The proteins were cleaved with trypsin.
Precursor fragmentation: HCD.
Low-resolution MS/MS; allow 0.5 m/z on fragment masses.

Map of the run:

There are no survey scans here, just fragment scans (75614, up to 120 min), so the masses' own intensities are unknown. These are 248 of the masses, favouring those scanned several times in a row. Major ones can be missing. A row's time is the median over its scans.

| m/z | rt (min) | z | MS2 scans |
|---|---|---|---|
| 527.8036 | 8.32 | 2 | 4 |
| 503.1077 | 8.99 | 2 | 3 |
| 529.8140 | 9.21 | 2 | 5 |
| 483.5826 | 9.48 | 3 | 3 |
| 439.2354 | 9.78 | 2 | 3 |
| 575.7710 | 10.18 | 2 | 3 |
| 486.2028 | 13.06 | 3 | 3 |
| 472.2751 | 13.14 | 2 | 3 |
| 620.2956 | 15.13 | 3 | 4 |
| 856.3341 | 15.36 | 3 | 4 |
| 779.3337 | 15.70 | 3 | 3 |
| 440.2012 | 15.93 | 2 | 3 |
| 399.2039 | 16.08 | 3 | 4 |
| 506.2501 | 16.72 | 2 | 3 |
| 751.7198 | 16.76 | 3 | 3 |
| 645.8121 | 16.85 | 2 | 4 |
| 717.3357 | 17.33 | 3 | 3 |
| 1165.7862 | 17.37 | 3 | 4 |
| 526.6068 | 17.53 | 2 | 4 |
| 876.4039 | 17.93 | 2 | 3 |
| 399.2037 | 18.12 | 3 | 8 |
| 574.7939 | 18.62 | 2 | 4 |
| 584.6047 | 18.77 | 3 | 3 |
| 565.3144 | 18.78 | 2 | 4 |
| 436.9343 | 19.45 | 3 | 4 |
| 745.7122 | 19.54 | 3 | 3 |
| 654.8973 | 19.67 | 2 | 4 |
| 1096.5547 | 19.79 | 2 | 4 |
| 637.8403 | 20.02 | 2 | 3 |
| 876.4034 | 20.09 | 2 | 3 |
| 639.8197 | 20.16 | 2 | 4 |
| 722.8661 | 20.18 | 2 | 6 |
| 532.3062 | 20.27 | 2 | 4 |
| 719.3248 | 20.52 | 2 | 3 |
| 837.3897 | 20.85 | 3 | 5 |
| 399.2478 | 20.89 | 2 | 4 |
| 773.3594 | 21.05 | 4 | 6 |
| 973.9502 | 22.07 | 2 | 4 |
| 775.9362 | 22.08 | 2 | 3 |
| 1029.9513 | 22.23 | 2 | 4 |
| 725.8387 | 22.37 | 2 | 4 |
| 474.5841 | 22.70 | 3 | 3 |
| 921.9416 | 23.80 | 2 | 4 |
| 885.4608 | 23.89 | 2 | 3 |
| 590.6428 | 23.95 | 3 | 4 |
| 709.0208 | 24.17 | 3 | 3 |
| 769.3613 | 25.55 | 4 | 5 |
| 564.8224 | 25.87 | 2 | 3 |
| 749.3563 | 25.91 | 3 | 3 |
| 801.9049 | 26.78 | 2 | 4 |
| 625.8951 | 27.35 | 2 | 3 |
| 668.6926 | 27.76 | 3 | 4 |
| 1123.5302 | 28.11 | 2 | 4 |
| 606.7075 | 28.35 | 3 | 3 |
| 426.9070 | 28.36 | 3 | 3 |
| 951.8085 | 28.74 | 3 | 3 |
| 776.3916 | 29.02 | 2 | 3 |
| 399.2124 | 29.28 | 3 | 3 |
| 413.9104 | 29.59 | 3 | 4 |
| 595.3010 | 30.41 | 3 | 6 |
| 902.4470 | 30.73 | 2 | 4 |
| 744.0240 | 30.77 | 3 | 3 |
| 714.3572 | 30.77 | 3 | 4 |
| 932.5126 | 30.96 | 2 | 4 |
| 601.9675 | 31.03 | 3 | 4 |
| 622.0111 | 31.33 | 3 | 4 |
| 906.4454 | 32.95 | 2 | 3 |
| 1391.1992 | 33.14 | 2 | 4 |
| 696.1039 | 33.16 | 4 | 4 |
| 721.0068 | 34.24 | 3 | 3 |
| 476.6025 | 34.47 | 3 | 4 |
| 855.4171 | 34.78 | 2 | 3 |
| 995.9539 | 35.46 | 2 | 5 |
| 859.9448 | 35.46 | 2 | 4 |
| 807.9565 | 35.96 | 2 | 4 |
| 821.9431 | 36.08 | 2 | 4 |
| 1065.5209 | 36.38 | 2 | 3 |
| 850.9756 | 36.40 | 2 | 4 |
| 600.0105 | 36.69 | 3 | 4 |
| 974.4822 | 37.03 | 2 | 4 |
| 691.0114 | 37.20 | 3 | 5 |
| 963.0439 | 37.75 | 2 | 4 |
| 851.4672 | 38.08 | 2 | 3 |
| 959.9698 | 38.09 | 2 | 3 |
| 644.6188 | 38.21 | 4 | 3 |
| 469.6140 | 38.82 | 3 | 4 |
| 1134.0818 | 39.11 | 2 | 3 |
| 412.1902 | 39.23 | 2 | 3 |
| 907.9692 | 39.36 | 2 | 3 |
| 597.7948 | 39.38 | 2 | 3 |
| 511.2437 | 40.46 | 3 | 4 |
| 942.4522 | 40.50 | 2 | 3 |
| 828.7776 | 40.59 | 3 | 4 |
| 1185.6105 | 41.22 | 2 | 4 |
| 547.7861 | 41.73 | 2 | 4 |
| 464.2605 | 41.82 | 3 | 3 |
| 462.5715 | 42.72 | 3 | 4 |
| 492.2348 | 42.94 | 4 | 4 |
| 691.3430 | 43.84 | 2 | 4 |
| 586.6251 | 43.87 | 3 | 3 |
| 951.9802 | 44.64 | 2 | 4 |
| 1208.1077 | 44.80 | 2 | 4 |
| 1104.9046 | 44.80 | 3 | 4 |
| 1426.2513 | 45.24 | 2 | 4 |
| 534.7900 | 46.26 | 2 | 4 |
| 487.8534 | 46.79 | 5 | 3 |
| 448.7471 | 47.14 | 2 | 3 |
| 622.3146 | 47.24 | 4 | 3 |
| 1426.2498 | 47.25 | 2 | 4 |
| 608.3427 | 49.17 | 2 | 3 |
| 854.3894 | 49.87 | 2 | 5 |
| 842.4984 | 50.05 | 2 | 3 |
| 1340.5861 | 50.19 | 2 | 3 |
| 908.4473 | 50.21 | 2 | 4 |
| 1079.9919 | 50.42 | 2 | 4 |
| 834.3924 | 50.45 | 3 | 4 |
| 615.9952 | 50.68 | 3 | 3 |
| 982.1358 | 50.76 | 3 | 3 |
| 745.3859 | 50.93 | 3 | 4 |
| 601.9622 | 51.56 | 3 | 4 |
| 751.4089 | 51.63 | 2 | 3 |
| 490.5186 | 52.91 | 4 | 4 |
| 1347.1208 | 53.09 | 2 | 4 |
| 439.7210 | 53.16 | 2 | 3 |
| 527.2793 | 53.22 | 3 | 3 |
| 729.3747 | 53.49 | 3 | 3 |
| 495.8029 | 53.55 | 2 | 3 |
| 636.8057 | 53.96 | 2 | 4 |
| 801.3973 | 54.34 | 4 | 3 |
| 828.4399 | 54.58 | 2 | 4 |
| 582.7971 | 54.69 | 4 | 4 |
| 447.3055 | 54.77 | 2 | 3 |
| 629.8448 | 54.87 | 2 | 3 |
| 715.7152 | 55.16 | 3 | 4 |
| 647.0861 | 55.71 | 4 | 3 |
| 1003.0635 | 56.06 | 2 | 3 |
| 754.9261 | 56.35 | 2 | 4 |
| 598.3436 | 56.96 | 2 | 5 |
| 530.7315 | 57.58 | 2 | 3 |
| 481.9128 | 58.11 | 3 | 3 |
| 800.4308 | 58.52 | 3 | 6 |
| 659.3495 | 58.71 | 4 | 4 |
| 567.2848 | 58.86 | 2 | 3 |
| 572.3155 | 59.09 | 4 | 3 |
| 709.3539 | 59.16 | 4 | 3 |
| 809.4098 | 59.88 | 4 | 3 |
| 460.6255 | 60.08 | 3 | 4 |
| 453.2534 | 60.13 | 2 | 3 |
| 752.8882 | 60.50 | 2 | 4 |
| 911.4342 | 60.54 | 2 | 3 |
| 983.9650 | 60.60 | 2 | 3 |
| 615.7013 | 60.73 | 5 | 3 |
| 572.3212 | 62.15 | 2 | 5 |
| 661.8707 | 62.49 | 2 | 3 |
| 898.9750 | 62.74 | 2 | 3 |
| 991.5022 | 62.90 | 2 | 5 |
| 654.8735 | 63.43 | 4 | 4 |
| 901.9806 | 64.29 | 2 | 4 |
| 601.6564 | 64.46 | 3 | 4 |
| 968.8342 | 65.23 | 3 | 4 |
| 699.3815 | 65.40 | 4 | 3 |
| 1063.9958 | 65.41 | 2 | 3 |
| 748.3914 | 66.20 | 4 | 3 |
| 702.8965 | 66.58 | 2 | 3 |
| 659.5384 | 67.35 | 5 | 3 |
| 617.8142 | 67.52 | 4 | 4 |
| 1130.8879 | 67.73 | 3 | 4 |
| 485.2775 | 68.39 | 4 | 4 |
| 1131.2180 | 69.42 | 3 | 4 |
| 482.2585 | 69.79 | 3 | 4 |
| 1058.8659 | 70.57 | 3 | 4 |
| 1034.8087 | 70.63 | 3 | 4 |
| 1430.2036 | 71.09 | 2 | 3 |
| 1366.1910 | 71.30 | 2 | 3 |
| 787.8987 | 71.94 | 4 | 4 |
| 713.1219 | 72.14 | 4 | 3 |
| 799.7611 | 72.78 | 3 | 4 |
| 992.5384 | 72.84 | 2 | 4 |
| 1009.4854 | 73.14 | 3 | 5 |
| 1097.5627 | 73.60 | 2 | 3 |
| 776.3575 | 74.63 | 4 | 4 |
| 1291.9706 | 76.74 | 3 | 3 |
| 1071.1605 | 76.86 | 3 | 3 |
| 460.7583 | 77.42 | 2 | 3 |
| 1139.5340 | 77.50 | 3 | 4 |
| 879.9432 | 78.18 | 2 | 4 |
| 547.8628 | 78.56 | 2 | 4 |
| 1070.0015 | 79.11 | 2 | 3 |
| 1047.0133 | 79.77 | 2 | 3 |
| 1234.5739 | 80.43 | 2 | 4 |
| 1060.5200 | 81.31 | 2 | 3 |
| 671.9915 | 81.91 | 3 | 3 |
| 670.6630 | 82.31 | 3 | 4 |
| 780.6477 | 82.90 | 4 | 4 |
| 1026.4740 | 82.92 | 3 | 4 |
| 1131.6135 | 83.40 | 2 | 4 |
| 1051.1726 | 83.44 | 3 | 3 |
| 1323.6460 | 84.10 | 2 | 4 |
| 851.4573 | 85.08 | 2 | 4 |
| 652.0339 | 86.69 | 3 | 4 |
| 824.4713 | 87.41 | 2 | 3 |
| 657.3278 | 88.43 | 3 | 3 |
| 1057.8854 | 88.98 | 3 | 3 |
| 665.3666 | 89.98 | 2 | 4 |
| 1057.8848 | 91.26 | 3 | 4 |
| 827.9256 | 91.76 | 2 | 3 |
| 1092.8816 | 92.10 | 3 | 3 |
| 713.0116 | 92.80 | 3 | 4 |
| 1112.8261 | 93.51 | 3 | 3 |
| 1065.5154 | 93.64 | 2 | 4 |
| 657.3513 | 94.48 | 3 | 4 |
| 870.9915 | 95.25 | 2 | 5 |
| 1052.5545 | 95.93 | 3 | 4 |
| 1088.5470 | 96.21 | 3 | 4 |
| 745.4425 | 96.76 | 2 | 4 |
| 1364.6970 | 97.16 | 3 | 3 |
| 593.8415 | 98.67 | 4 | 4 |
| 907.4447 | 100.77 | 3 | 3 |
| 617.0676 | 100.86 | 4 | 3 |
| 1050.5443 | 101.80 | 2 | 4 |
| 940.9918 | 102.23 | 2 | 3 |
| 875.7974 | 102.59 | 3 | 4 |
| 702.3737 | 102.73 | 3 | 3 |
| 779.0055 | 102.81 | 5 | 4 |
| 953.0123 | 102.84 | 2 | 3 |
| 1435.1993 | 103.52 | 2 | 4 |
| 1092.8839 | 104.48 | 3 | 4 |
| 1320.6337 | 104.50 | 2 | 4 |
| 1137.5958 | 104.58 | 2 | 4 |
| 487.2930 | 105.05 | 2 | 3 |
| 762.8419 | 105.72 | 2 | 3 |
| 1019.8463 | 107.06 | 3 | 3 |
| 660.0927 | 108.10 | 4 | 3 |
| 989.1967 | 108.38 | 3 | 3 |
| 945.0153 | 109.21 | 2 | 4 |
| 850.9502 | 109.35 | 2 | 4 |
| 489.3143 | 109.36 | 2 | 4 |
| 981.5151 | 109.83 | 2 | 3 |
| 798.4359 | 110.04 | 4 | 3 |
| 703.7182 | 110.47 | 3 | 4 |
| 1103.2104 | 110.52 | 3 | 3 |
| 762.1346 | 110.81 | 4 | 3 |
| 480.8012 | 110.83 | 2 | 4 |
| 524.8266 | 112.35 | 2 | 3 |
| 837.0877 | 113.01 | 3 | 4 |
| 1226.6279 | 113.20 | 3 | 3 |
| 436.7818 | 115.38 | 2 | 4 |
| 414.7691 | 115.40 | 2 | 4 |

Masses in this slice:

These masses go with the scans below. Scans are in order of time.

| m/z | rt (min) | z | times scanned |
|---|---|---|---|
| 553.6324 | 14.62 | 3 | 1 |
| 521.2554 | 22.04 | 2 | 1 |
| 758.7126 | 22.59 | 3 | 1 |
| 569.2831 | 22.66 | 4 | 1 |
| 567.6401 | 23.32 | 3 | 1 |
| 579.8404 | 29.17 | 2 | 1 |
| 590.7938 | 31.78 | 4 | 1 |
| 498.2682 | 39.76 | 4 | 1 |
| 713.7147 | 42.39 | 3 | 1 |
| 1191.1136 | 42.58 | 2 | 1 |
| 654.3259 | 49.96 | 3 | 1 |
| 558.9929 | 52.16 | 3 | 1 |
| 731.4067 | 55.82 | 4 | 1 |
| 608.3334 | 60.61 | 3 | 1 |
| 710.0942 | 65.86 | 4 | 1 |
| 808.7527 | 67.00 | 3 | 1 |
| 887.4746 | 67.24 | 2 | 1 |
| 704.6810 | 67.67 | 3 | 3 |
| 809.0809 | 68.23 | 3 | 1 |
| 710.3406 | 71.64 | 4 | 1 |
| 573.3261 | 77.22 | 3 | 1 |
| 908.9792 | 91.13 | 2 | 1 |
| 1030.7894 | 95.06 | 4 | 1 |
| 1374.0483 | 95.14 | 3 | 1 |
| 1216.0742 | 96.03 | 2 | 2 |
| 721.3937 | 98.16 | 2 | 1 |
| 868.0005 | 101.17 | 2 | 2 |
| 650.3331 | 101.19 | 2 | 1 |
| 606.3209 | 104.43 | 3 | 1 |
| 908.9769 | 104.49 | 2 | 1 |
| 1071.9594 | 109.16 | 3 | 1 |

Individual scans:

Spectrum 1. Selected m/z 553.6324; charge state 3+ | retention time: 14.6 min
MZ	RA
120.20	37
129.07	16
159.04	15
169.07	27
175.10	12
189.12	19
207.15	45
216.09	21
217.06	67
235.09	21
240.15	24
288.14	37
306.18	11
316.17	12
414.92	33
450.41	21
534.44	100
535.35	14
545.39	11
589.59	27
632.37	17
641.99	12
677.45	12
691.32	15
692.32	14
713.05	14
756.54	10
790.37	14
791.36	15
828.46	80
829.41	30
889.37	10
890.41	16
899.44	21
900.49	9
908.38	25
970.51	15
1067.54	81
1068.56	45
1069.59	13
Fragment matches: 175.10 [y1] | 632.37 [y5] | 828.46 [y7] | 414.92 [y7++] | 899.44 [y8] | 450.41 [y8++] | 970.51 [y9] | 1067.54 [y10] | 534.44 [y10++] | 641.99 [y12++] | 677.45 [y13++] | 713.05 [y14++] | 756.54 [y15++] | 235.09 [b2] | 306.18 [b3] | 189.12 [b4++] | 217.06 [b2-H2O] | 288.14 [b3-H2O] | 207.15 [a2] | 120.20 [Imm-F] | 829.41 [y7 isotope] | 900.49 [y8 isotope] | 1068.56 [y10 isotope]
Rank 1: FSAASQPAAPVTKEVR (confidence 99%)

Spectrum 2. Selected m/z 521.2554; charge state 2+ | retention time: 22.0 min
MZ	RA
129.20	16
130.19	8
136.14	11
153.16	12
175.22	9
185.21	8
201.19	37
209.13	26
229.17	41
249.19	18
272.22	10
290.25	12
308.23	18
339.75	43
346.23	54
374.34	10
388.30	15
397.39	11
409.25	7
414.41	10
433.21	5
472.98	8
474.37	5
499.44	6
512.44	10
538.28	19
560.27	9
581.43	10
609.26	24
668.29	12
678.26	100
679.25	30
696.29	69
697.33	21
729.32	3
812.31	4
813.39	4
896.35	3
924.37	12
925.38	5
Fragment matches: 249.19 [y2] | 346.23 [y3] | 433.21 [y4] | 209.13 [b2] | 308.23 [b3] | 409.25 [b4] | 538.28 [b5] | 609.26 [b6] | 696.29 [b7] | 397.39 [b8++] | 924.37 [b9] | 290.25 [b3-H2O] | 678.26 [b7-H2O] | 512.44 [prec-H2O++] | 679.25 [b7-H2O isotope] | 697.33 [b7 isotope] | 925.38 [b9 isotope]
Rank 1: HAVTEASPMV (confidence 99%)

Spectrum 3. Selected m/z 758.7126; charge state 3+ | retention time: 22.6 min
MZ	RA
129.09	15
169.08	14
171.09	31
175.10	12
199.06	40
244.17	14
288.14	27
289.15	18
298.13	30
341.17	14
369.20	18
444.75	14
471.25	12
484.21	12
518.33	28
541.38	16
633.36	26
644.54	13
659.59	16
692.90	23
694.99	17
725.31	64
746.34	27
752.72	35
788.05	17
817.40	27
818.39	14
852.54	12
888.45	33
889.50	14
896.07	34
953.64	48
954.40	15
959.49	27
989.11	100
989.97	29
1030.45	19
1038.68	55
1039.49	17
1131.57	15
Fragment matches: 175.10 [y1] | 289.15 [y2] | 518.33 [y4] | 633.36 [y5] | 746.34 [y6] | 817.40 [y7] | 888.45 [y8] | 444.75 [y8++] | 959.49 [y9] | 1030.45 [y10] | 1131.57 [y11] | 694.99 [y13++] | 788.05 [y15++] | 852.54 [y16++] | 896.07 [y17++] | 953.64 [y18++] | 989.11 [y19++] | 659.59 [y19+++] | 1038.68 [y20++] | 692.90 [y20+++] | 725.31 [y21+++] | 199.06 [b2] | 298.13 [b3] | 369.20 [b4] | 484.21 [b5] | 171.09 [a2] | 341.17 [a4] | 818.39 [y7 isotope] | 889.50 [y8 isotope]
Rank 1: TPVADSEADKETAAAALDKTNR (confidence 99%)

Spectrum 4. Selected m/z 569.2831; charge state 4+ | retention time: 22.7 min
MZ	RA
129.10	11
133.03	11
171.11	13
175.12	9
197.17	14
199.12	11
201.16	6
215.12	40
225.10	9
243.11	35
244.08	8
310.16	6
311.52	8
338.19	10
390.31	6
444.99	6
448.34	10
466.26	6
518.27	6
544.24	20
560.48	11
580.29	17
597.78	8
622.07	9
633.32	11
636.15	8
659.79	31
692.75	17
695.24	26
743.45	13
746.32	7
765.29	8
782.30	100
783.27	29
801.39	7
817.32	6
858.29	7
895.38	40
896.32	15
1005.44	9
The same neutral mass as scan 3, in a different charge state and at about the same time. The peaks in common include scan 3's y1, y4, y5, y6, y7, y8++, y19+++ and y20+++.
Fragment matches: 175.12 [y1] | 390.31 [y3] | 518.27 [y4] | 633.32 [y5] | 746.32 [y6] | 817.32 [y7] | 444.99 [y8++] | 597.78 [y17+++] | 636.15 [y18+++] | 659.79 [y19+++] | 692.75 [y20+++] | 199.12 [b2] | 765.29 [b16++] | 466.26 [b5-H2O] | 171.11 [a2] | 858.29 [a9] | 743.45 [y14-H2O++ or a8]
Rank 1: TPVADSEADKETAAAALDKTNR (confidence 99%)

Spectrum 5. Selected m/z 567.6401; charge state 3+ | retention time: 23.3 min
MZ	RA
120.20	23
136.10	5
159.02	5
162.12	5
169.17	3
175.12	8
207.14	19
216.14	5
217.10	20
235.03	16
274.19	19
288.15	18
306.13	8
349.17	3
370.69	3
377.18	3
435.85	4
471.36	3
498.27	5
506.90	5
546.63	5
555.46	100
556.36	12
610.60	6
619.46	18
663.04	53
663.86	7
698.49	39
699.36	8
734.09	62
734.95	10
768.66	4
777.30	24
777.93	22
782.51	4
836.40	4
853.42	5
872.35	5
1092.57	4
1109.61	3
Fragment matches: -
Rank 1: unassigned

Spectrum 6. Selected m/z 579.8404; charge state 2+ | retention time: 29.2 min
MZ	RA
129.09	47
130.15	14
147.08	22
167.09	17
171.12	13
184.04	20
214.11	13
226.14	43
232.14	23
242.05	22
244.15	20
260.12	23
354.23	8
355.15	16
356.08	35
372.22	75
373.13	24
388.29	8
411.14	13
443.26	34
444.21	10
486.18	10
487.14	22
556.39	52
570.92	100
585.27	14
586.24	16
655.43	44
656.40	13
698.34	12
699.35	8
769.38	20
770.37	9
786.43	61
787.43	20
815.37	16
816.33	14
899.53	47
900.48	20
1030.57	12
Fragment matches: 147.08 [y1] | 372.22 [y3] | 443.26 [y4] | 556.39 [y5] | 655.43 [y6] | 786.43 [y7] | 899.53 [y8] | 1030.57 [y9] | 260.12 [b2] | 373.13 [b3] | 787.43 [b7] | 129.09 [y1-H2O] | 354.23 [y3-H2O] | 242.05 [b2-H2O] | 356.08 [b3-NH3] | 486.18 [b4-H2O] | 487.14 [b4-NH3] | 585.27 [b5-H2O] | 586.24 [b5-NH3] | 698.34 [b6-H2O] | 232.14 [a2] | 355.15 [b3-H2O or y3-NH3] | 769.38 [b7-H2O or y7-NH3] | 570.92 [prec-H2O++] | 444.21 [y4 isotope] | 656.40 [y6 isotope] | 900.48 [y8 isotope]
Rank 1: QMIMVLAPKK (confidence 98%)

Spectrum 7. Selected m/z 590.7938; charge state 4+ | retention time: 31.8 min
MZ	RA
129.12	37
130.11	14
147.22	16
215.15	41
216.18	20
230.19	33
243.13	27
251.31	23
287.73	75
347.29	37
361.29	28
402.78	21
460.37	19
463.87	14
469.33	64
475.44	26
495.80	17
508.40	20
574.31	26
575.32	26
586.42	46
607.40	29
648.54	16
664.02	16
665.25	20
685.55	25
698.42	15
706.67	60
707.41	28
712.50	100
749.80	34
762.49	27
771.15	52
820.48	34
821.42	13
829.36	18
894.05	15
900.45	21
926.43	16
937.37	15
Fragment matches: 147.22 [y1] | 926.43 [y8] | 463.87 [y8++] | 607.40 [y10++] | 664.02 [y11++] | 712.50 [y12++] | 475.44 [y12+++] | 820.48 [y14++] | 894.05 [y15++] | 251.31 [b2] | 230.19 [b4++] | 287.73 [b5++] | 361.29 [b6++] | 937.37 [b8] | 469.33 [b8++] | 129.12 [y1-H2O] | 574.31 [b5 or b10++] | 586.42 [prec-H2O++++]
Rank 1: HIAHDFTDPLTWSHNRVEGK (confidence 99%)

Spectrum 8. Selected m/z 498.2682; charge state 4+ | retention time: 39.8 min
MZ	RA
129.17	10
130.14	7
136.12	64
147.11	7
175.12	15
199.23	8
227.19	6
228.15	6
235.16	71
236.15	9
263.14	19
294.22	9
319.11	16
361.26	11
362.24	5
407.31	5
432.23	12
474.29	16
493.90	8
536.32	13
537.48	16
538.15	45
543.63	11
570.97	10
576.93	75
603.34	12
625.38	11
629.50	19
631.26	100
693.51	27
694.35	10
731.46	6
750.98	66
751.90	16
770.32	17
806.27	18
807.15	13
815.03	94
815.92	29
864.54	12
Fragment matches: 175.12 [y1] | 361.26 [y2] | 474.29 [y3] | 603.34 [y4] | 731.46 [y6] | 629.50 [y10++] | 693.51 [y11++] | 750.98 [y12++] | 815.03 [y13++] | 864.54 [y14++] | 576.93 [y14+++] | 631.26 [y15+++] | 263.14 [b2] | 362.24 [b3] | 235.16 [a2] | 493.90 [prec-H2O++++] | 136.12 [Imm-Y]
Rank 1: VYVQDKLREQGAELWR (confidence 99%)

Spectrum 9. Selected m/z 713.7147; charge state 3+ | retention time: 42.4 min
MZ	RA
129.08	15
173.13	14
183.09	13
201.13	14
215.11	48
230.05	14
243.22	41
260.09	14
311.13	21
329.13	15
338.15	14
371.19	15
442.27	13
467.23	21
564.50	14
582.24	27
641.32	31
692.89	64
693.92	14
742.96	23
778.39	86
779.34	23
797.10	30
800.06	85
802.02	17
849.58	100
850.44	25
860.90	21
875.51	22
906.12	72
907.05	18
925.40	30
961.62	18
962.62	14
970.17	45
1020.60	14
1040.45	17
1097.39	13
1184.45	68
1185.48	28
Fragment matches: 564.50 [y9++] | 742.96 [y12++] | 800.06 [y13++] | 849.58 [y14++] | 906.12 [y15++] | 970.17 [y16++] | 1020.60 [y17++] | 201.13 [b2] | 329.13 [b3] | 442.27 [b4] | 183.09 [b2-H2O] | 311.13 [b3-H2O] | 173.13 [a2] | 860.90 [b15-NH3++ or b15-H2O++]
Rank 1: VTQLVNVEEHVEGFRQVR (confidence 90%)

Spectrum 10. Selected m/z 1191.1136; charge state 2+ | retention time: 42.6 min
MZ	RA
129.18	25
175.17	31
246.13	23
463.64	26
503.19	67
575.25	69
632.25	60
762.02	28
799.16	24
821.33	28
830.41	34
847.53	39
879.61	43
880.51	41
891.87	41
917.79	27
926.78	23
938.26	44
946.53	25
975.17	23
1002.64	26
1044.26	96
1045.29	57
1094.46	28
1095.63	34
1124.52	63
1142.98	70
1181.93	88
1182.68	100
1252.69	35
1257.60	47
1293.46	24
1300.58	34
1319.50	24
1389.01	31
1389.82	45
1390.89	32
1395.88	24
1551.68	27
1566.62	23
Fragment matches: 175.17 [y1] | 246.13 [y2] | 503.19 [y5] | 830.41 [y8] | 1257.60 [y12] | 799.16 [b6] | 1124.52 [b9] | 1252.69 [b10] | 1551.68 [b13] | 1181.93 [prec-H2O++]
Rank 1: YINDRHLPDKAIDVIDEAGAR (confidence 90%)

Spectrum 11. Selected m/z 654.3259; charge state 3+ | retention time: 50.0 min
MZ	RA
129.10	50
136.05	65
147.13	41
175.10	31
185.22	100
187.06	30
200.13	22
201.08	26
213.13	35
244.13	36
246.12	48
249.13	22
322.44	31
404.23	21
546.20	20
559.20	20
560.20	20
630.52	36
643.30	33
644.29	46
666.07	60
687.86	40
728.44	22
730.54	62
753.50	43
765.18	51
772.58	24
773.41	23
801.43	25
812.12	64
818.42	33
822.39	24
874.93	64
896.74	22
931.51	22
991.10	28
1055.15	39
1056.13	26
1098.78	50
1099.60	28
Fragment matches: 147.13 [y1] | 818.42 [y7] | 687.86 [y13++] | 753.50 [y14++] | 874.93 [y16++] | 213.13 [b2] | 765.18 [b15++] | 129.10 [y1-H2O] | 801.43 [y7-NH3] | 185.22 [a2] | 559.20 [y10++ or a5] | 931.51 [y8 or y17++]
Rank 1: VLNEMAADDALSEAVREK (confidence 90%)

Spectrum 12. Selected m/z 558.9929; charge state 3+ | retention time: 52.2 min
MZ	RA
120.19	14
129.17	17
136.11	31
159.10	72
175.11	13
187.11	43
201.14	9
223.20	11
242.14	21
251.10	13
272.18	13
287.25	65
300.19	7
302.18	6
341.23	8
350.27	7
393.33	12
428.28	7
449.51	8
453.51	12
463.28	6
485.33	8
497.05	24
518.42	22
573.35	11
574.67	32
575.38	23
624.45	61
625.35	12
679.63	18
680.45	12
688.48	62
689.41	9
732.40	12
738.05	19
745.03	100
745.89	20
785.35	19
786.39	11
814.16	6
Fragment matches: 175.11 [y1] | 573.35 [y4] | 287.25 [y4++] | 785.35 [y6] | 393.33 [y6++] | 518.42 [y8++] | 574.67 [y9++] | 624.45 [y10++] | 745.03 [y12++] | 497.05 [y12+++] | 187.11 [b2] | 300.19 [b3] | 428.28 [b4] | 463.28 [b12+++] | 679.63 [y11-H2O++] | 485.33 [b9-H2O++] | 159.10 [a2] | 272.18 [a3] | 688.48 [y5 or y11++] | 786.39 [y6 isotope]
Rank 1: SVLQVLHIPDERLR (confidence 99%)

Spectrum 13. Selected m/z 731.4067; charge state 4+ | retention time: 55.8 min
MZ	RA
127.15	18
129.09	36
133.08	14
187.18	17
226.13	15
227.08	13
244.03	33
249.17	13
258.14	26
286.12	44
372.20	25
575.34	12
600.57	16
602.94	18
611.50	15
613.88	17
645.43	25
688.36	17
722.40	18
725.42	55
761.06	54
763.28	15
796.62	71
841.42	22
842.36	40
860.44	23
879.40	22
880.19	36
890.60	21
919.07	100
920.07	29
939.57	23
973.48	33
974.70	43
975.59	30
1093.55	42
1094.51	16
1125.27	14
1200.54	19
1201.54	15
Fragment matches: 372.20 [y3] | 1093.55 [y10] | 611.50 [y11++] | 725.42 [y13++] | 761.06 [y14++] | 796.62 [y15++] | 890.60 [y17++] | 919.07 [y18++] | 688.36 [y20+++] | 1125.27 [y22++] | 880.19 [y25+++] | 286.12 [b2] | 860.44 [b7] | 973.48 [b8] | 1200.54 [b11] | 129.09 [y1-H2O] | 722.40 [y7-NH3] | 258.14 [a2 or y2-NH3] | 1094.51 [y10 isotope] | 1201.54 [b11 isotope]
Rank 1: VWIFKGEILGGMAAVEQPEKPAAQPKK (confidence 98%)

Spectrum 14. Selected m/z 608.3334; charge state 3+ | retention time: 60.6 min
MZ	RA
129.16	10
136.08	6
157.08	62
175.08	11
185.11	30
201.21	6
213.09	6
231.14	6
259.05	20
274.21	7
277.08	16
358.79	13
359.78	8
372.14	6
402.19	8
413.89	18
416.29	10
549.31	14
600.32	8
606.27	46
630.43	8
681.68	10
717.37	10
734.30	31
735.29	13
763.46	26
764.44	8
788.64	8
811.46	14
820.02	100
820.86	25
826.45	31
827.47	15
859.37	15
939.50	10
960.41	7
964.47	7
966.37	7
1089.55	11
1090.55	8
Fragment matches: 175.08 [y1] | 274.21 [y2] | 402.19 [y3] | 549.31 [y4] | 606.27 [y5] | 734.30 [y6] | 964.47 [y8] | 763.46 [y12++] | 820.02 [y13++] | 185.11 [b2] | 859.37 [b7] | 960.41 [b8] | 1089.55 [b9] | 717.37 [y6-NH3] | 600.32 [b10-H2O++] | 157.08 [a2 or y1-H2O] | 136.08 [Imm-Y] | 735.29 [y6 isotope] | 1090.55 [b9 isotope]
Rank 1: ALLERYLTEQGFQVR (confidence 99%)

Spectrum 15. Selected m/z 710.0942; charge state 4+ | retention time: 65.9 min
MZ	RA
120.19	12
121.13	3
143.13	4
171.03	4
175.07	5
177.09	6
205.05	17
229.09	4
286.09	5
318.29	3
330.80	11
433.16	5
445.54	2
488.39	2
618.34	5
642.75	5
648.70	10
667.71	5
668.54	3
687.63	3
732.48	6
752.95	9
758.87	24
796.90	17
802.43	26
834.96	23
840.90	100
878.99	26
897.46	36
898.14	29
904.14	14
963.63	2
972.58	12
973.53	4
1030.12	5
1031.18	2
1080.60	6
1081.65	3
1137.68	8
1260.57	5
Fragment matches: 175.07 [y1] | 330.80 [y5++] | 618.34 [y10++] | 732.48 [y12++] | 796.90 [y13++] | 904.14 [y15++] | 972.58 [y16++] | 648.70 [y16+++] | 1030.12 [y17++] | 1137.68 [y19++] | 758.87 [y19+++] | 1260.57 [y21++] | 840.90 [y21+++] | 897.46 [y23+++] | 205.05 [b2] | 318.29 [b3] | 433.16 [b4] | 286.09 [y2-H2O] | 963.63 [y16-H2O++] | 834.96 [y21-H2O+++] | 177.09 [a2] | 120.19 [Imm-F]
Rank 1: FGIDMNTDHTLEEVGKQFDVTRER (confidence 99%)

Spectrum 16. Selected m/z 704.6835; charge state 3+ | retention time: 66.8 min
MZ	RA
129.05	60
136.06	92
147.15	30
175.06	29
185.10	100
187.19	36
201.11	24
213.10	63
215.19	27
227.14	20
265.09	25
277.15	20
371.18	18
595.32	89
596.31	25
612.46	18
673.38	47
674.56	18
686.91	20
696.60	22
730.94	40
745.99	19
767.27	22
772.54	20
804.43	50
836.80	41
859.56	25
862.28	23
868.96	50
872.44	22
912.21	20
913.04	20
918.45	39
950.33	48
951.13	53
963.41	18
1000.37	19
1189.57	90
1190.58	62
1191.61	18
Fragment matches: 147.15 [y1] | 963.41 [y8] | 1189.57 [y10] | 595.32 [y10++] | 673.38 [y12++] | 730.94 [y13++] | 804.43 [y14++] | 868.96 [y15++] | 950.33 [y16++] | 213.10 [b2] | 767.27 [b6] | 696.60 [b12++] | 129.05 [y1-H2O] | 277.15 [y2-NH3] | 185.10 [a2] | 136.06 [Imm-Y] | 1190.58 [y10 isotope]
Rank 1: VLYEM[Oxidation]DGVPEELAREAFK (confidence 90%)

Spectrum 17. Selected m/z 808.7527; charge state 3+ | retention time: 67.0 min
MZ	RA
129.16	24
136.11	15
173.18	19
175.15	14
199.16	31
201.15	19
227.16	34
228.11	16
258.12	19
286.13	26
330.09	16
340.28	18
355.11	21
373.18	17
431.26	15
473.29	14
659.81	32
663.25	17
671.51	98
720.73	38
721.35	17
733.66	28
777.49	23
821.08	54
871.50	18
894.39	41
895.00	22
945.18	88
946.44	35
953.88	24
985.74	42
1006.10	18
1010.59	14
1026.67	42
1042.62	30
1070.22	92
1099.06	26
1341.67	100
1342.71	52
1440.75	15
Fragment matches: 946.44 [y8] | 1341.67 [y12] | 671.51 [y12++] | 1440.75 [y13] | 720.73 [y13++] | 777.49 [y14++] | 821.08 [y15++] | 894.39 [y16++] | 945.18 [y17++] | 1026.67 [y18++] | 1070.22 [y19++] | 173.18 [b2] | 286.13 [b3] | 373.18 [b4] | 129.16 [y1-H2O] | 355.11 [b4-H2O] | 258.12 [a3] | 871.50 [b8 or y7-H2O] | 136.11 [Imm-Y] | 1342.71 [y12 isotope]
Rank 1: DGISYTFSIVPNALGKDDEVRK (confidence 99%)

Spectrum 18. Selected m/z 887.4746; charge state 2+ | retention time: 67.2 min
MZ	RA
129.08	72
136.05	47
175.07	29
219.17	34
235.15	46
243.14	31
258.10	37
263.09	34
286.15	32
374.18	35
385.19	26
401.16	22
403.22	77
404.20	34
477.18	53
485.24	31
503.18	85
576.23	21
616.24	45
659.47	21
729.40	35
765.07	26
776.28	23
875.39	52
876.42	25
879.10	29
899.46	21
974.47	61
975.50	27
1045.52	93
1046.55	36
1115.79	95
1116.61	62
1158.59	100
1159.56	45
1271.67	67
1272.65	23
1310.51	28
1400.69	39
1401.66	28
Fragment matches: 477.18 [y4] | 576.23 [y5] | 776.28 [y7] | 875.39 [y8] | 974.47 [y9] | 1045.52 [y10] | 1158.59 [y11] | 1271.67 [y12] | 1400.69 [y13] | 765.07 [y14++] | 374.18 [b3] | 503.18 [b4] | 616.24 [b5] | 729.40 [b6] | 899.46 [b8] | 129.08 [y1-H2O] | 258.10 [y2-H2O] | 485.24 [b4-H2O] | 876.42 [y8 isotope] | 975.50 [y9 isotope] | 1046.55 [y10 isotope] | 1159.56 [y11 isotope] | 1272.65 [y12 isotope] | 1401.66 [y13 isotope]
Rank 1: MNKEILAVVEAVSNEK (confidence 99%)

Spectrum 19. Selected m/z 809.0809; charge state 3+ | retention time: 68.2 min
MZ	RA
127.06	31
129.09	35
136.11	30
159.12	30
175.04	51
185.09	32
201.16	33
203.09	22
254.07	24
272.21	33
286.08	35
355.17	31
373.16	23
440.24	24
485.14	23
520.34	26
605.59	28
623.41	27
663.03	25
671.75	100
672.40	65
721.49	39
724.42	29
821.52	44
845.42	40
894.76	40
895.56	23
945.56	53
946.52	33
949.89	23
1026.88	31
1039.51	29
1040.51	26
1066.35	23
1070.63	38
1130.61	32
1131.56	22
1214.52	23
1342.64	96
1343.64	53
Against scan 17, the neutral mass is about 0.98 Da heavier. Shared peaks include scan 17's b3, b4, y12++, y15++, y16++, y17++, y18++ and y19++.
Fragment matches: 1130.61 [y10] | 623.41 [y11++] | 1342.64 [y12] | 671.75 [y12++] | 721.49 [y13++] | 821.52 [y15++] | 894.76 [y16++] | 945.56 [y17++] | 1026.88 [y18++] | 1070.63 [y19++] | 286.08 [b3] | 373.16 [b4] | 129.09 [y1-H2O] | 663.03 [y12-H2O++] | 355.17 [b4-H2O] | 136.11 [Imm-Y] | 1131.56 [y10 isotope] | 1343.64 [y12 isotope]
Rank 1: DGISYTFSIVPN[Deamidated]ALGKDDEVRK (confidence 95%)

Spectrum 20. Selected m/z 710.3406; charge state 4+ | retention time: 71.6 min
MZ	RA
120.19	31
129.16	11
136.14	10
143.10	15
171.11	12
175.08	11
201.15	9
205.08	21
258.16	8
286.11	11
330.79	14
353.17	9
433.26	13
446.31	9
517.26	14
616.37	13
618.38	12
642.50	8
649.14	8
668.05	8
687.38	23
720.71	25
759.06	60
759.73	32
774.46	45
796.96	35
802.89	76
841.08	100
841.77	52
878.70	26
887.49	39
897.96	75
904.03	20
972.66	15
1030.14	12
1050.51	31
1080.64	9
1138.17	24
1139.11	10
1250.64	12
Compared with scan 15, this peptide measures about 0.99 Da heavier. The peaks in common include that scan's y10++, y13++, y15++, y16++, y17++, y19++, y19+++ and y21+++.
Fragment matches: 175.08 [y1] | 330.79 [y5++] | 1050.51 [y8] | 618.38 [y10++] | 668.05 [y11++] | 796.96 [y13++] | 904.03 [y15++] | 972.66 [y16++] | 1030.14 [y17++] | 687.38 [y17+++] | 1080.64 [y18++] | 720.71 [y18+++] | 1138.17 [y19++] | 759.06 [y19+++] | 841.08 [y21+++] | 897.96 [y23+++] | 205.08 [b2] | 433.26 [b4] | 286.11 [y2-H2O] | 642.50 [y5-H2O] | 120.19 [Imm-F]
Rank 1: FGIDMN[Deamidated]TDHTLEEVGKQFDVTRER (confidence 85%); alternatively FGIDMNTDHTLEEVGKQFDVTRER as its M+1 isotope (confidence 15%)

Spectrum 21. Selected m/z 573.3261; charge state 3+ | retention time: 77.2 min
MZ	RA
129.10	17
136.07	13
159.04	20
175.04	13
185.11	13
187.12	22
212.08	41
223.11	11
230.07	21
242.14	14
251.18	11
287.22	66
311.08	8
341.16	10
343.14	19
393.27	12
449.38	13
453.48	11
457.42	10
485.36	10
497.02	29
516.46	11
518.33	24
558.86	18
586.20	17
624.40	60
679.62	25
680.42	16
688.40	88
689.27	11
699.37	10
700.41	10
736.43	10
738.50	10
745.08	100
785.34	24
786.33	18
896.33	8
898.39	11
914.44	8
Against scan 12, this peptide measures about 43.00 Da heavier. Recurring here: that scan's y1, y4++, y6, y6++, y8++, y10++, y12++ and y12+++. Shifted by that mass: scan 12's b2 to 230.07, b3 to 343.14.
Fragment matches: 175.04 [y1] | 287.22 [y4++] | 785.34 [y6] | 393.27 [y6++] | 898.39 [y7] | 518.33 [y8++] | 624.40 [y10++] | 745.08 [y12++] | 497.02 [y12+++] | 230.07 [b2] | 343.14 [b3] | 212.08 [b2-H2O] | 688.40 [y5 or y11++]
Rank 1: [Carbamyl]-SVLQVLHIPDERLR (confidence 90%)

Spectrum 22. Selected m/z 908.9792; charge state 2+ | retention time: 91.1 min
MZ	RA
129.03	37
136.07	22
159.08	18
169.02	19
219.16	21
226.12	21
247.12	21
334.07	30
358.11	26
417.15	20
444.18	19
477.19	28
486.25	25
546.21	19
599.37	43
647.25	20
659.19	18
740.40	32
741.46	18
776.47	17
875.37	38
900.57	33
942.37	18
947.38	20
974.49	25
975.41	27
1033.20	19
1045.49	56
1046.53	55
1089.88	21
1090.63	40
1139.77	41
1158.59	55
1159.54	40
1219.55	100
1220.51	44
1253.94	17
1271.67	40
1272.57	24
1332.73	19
Against scan 18, this peptide measures about 43.01 Da heavier. Recurring here: scan 18's y4, y7, y8, y9, y10, y11 and y12. Shifted by that mass: scan 18's b3 to 417.15, b4 to 546.21, b5 to 659.19, b8 to 942.37.
Fragment matches: 477.19 [y4] | 647.25 [y6] | 776.47 [y7] | 875.37 [y8] | 974.49 [y9] | 1045.49 [y10] | 1158.59 [y11] | 1271.67 [y12] | 417.15 [b3] | 546.21 [b4] | 659.19 [b5] | 942.37 [b8] | 129.03 [y1-H2O] | 1159.54 [y11 isotope] | 1272.57 [y12 isotope]
Rank 1: MNK[Carbamyl]EILAVVEAVSNEK (confidence 85%)

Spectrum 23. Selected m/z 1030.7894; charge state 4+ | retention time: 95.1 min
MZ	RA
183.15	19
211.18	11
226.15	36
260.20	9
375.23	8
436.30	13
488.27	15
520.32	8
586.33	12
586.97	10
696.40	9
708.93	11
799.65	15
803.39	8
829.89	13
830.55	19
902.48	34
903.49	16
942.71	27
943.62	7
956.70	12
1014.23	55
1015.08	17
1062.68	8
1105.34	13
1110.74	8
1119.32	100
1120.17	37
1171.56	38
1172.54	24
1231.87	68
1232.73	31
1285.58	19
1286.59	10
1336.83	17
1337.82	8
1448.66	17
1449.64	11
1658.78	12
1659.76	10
Fragment matches: 260.20 [y2] | 375.23 [y3] | 488.27 [y4] | 1171.56 [y10] | 586.33 [y10++] | 1285.58 [y11] | 1448.66 [y12] | 1658.78 [y14] | 829.89 [y14++] | 942.71 [y16++] | 1105.34 [y19++] | 520.32 [b4] | 803.39 [b7] | 902.48 [b8] | 799.65 [b14++] | 956.70 [b16++] | 1014.23 [b17++] | 1062.68 [b18++] | 708.93 [b18+++] | 1119.32 [b19++] | 1231.87 [b21++] | 1336.83 [b23++] | 226.15 [b2-H2O] | 903.49 [b8 isotope] | 1172.54 [y10 isotope] | 1286.59 [y11 isotope] | 1449.64 [y12 isotope] | 1659.76 [y14 isotope]
Rank 1: SRYIGPEVPKEDLIWQDPLPQPIYNPTEQDIIDLK (confidence 90%)

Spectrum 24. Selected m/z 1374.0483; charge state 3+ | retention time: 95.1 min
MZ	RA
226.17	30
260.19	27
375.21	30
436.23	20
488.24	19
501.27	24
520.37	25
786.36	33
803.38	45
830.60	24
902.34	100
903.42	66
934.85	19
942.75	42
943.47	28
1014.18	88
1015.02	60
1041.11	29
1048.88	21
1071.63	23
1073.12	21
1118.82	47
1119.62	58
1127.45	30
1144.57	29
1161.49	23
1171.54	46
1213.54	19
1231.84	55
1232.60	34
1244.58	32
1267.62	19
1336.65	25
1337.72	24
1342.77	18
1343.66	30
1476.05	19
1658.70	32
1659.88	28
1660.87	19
The same neutral mass as scan 23, in a different charge state and at about the same time. Shared peaks include scan 23's b21++, b23++, y2, y3, y4, y10, y14 and y16++.
Fragment matches: 260.19 [y2] | 375.21 [y3] | 488.24 [y4] | 1171.54 [y10] | 1658.70 [y14] | 942.75 [y16++] | 520.37 [b4] | 803.38 [b7] | 902.34 [b8] | 1127.45 [b10] | 1014.18 [b17++] | 1118.82 [b19++] | 1231.84 [b21++] | 1336.65 [b23++] | 1267.62 [y11-H2O] | 226.17 [b2-H2O] | 786.36 [b7-NH3] | 1343.66 [a12] | 903.42 [b8 isotope] | 1659.88 [y14 isotope]
Rank 1: SRYIGPEVPKEDLIWQDPLPQPIYNPTEQDIIDLK (confidence 90%)

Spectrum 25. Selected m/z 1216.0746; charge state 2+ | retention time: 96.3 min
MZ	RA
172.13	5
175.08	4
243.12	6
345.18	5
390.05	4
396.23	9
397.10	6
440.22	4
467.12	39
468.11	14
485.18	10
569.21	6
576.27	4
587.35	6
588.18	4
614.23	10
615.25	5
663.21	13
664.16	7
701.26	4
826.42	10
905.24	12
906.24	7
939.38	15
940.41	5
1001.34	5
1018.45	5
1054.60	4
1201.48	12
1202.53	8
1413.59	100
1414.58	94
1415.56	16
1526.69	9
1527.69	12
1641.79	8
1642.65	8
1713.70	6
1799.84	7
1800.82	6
Fragment matches: 175.08 [y1] | 576.27 [y5] | 663.21 [y6] | 826.42 [y7] | 939.38 [y8] | 1054.60 [y9] | 1201.48 [y10] | 1413.59 [y12] | 1526.69 [y13] | 1641.79 [y14] | 1799.84 [y16] | 243.12 [b2] | 485.18 [b5] | 905.24 [b9] | 1018.45 [b10] | 396.23 [b4-H2O] | 467.12 [b5-H2O] | 614.23 [b6-H2O] | 701.26 [b7-H2O] | 1001.34 [b10-NH3] | 664.16 [y6 isotope] | 906.24 [b9 isotope] | 940.41 [y8 isotope] | 1202.53 [y10 isotope] | 1414.58 [y12 isotope] | 1642.65 [y14 isotope] | 1800.82 [y16 isotope]
Rank 1: ELGNAFSADIPDFDLYSSNTVR (confidence 99%)

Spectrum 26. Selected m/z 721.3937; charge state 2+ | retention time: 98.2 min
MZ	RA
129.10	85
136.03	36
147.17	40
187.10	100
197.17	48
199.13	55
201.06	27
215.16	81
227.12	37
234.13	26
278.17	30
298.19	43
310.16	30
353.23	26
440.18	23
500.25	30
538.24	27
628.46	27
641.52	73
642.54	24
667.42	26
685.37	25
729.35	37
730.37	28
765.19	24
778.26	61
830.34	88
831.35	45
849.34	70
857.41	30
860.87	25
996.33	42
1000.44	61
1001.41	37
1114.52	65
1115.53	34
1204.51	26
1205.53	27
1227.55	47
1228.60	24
Fragment matches: 147.17 [y1] | 278.17 [y2] | 538.24 [y4] | 667.42 [y5] | 830.34 [y6] | 1000.44 [y8] | 1114.52 [y9] | 1227.55 [y10] | 215.16 [b2] | 129.10 [y1-H2O] | 197.17 [b2-H2O] | 310.16 [b3-H2O] | 187.10 [a2] | 136.03 [Imm-Y] | 831.35 [y6 isotope] | 1001.41 [y8 isotope] | 1115.53 [y9 isotope] | 1228.60 [y10 isotope]
Rank 1: LTLNGIYEFIMK (confidence 99%)

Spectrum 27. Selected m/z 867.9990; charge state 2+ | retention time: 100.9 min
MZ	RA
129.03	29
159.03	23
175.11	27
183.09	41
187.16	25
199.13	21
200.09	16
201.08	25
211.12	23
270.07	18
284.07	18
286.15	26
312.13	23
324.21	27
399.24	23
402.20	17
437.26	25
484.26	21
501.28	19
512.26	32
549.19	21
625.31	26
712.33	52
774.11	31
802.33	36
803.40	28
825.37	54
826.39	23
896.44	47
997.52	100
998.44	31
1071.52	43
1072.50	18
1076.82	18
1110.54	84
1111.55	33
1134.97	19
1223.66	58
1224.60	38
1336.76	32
Fragment matches: 175.11 [y1] | 312.13 [y2] | 712.33 [y6] | 825.37 [y7] | 896.44 [y8] | 997.52 [y9] | 1110.54 [y10] | 1223.66 [y11] | 1336.76 [y12] | 774.11 [y14++] | 286.15 [b3] | 399.24 [b4] | 512.26 [b5] | 625.31 [b6] | 484.26 [a5] | 826.39 [y7 isotope] | 998.44 [y9 isotope] | 1111.55 [y10 isotope] | 1224.60 [y11 isotope]
Rank 1: GMPILLLTALGTIEHR (confidence 99%)

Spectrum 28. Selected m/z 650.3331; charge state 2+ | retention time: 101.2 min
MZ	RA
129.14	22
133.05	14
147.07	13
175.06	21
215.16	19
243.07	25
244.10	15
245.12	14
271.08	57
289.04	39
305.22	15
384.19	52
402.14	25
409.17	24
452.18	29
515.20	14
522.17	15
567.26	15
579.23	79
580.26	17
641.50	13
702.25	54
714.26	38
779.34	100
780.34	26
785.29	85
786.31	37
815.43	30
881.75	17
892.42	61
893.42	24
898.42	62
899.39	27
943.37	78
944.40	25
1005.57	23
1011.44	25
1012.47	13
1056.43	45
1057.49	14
Fragment matches: 147.07 [y1] | 305.22 [y3] | 452.18 [y4] | 567.26 [y5] | 714.26 [y6] | 785.29 [y7] | 898.42 [y8] | 1011.44 [y9] | 289.04 [b3] | 402.14 [b4] | 515.20 [b5] | 271.08 [b3-H2O] | 384.19 [b4-H2O or y7-H2O++] | 641.50 [prec-H2O++] | 786.31 [y7 isotope] | 899.39 [y8 isotope] | 1012.47 [y9 isotope]
Rank 1: [Carbamyl]-SGTLLAFDFGTK (confidence 80%)

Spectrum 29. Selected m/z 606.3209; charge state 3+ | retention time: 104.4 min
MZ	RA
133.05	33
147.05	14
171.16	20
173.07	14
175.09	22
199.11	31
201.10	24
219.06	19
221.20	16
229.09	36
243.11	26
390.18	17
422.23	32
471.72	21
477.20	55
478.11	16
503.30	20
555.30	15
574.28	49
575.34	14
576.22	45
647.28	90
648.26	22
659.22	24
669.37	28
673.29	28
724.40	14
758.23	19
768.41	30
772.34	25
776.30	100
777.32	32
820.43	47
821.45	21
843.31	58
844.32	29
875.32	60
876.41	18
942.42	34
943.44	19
Fragment matches: 147.05 [y1] | 390.18 [y3] | 477.20 [y4] | 576.22 [y5] | 647.28 [y6] | 776.30 [y7] | 875.32 [y8] | 659.22 [b5] | 772.34 [b6] | 422.23 [b7++] | 942.42 [b8] | 471.72 [b8++] | 758.23 [y7-H2O] | 843.31 [b7 or y15++] | 478.11 [y4 isotope] | 648.26 [y6 isotope] | 777.32 [y7 isotope] | 876.41 [y8 isotope] | 943.44 [b8 isotope]
Rank 1: MNK[Carbamyl]EILAVVEAVSNEK (confidence 30%); alternatively [Carbamyl]-MNKEILAVVEAVSNEK (confidence 20%)

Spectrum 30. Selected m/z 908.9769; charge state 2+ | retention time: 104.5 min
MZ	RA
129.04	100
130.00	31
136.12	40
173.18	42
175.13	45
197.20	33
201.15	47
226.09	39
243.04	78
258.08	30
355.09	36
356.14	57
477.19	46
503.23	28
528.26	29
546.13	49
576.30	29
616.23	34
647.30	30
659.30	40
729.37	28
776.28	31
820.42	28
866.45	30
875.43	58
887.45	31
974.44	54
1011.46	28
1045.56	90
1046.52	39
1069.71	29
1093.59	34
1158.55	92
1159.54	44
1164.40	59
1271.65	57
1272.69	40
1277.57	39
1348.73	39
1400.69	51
The same precursor as scan 22, but 13 min later. The peaks in common include scan 22's y4, y6, y7, y8, y9, y10, y11 and y12.
Fragment matches: 477.19 [y4] | 576.30 [y5] | 647.30 [y6] | 776.28 [y7] | 875.43 [y8] | 974.44 [y9] | 1045.56 [y10] | 1158.55 [y11] | 1271.65 [y12] | 1400.69 [y13] | 546.13 [b4] | 659.30 [b5] | 129.04 [y1-H2O] | 528.26 [b4-H2O] | 1046.52 [y10 isotope] | 1159.54 [y11 isotope] | 1272.69 [y12 isotope]
Rank 1: MNK[Carbamyl]EILAVVEAVSNEK (confidence 55%); alternatively [Carbamyl]-MNKEILAVVEAVSNEK (confidence 30%)

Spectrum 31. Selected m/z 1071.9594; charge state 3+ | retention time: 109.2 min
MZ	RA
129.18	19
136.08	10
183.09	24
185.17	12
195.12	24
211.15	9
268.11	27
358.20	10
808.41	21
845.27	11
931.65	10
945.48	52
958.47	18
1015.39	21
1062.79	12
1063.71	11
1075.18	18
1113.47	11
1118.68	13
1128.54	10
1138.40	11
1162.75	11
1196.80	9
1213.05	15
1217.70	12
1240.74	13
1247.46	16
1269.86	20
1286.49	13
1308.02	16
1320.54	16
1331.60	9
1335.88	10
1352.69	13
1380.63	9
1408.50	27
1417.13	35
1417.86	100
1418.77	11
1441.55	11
Fragment matches: 808.41 [y8] | 1113.47 [y20++] | 1162.75 [y21++] | 1213.05 [y22++] | 1269.86 [y23++] | 1417.13 [y26++] | 945.48 [y26+++] | 1015.39 [y28+++] | 268.11 [b3] | 129.18 [y1-H2O] | 1408.50 [y26-H2O++] | 136.08 [Imm-Y]
Rank 1: GLPIPVVITVYADRSFTFVTKTPPAAVLLK (confidence 90%)

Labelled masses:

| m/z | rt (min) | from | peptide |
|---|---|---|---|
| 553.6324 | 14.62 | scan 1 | FSAASQPAAPVTKEVR |
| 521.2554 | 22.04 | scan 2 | HAVTEASPMV |
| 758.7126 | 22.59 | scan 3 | TPVADSEADKETAAAALDKTNR |
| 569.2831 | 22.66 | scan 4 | TPVADSEADKETAAAALDKTNR |
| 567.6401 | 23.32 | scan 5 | no label |
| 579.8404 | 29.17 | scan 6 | QMIMVLAPKK |
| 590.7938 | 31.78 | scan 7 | HIAHDFTDPLTWSHNRVEGK |
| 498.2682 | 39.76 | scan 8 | VYVQDKLREQGAELWR |
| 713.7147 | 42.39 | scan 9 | VTQLVNVEEHVEGFRQVR |
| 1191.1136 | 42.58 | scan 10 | YINDRHLPDKAIDVIDEAGAR |
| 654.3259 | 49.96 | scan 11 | VLNEMAADDALSEAVREK |
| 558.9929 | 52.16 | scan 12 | SVLQVLHIPDERLR |
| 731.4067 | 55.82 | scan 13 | VWIFKGEILGGMAAVEQPEKPAAQPKK |
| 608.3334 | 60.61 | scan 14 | ALLERYLTEQGFQVR |
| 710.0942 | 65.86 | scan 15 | FGIDMNTDHTLEEVGKQFDVTRER |
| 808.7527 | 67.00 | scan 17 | DGISYTFSIVPNALGKDDEVRK |
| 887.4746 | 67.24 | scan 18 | MNKEILAVVEAVSNEK |
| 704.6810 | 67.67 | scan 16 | VLYEM[Oxidation]DGVPEELAREAFK |
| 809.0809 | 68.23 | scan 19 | DGISYTFSIVPN[Deamidated]ALGKDDEVRK |
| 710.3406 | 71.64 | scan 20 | FGIDMN[Deamidated]TDHTLEEVGKQFDVTRER (modification uncertain) |
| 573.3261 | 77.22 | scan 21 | [Carbamyl]-SVLQVLHIPDERLR |
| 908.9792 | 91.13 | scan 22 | MNK[Carbamyl]EILAVVEAVSNEK |
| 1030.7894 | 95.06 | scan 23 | SRYIGPEVPKEDLIWQDPLPQPIYNPTEQDIIDLK |
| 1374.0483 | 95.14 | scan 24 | SRYIGPEVPKEDLIWQDPLPQPIYNPTEQDIIDLK |
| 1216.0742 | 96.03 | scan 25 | ELGNAFSADIPDFDLYSSNTVR |
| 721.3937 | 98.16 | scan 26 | LTLNGIYEFIMK |
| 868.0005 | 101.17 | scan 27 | GMPILLLTALGTIEHR |
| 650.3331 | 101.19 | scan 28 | [Carbamyl]-SGTLLAFDFGTK (uncertain) |
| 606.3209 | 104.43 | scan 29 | MNK[Carbamyl]EILAVVEAVSNEK (only a guess) |
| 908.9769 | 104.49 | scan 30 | MNK[Carbamyl]EILAVVEAVSNEK (site uncertain) |
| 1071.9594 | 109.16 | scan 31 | GLPIPVVITVYADRSFTFVTKTPPAAVLLK |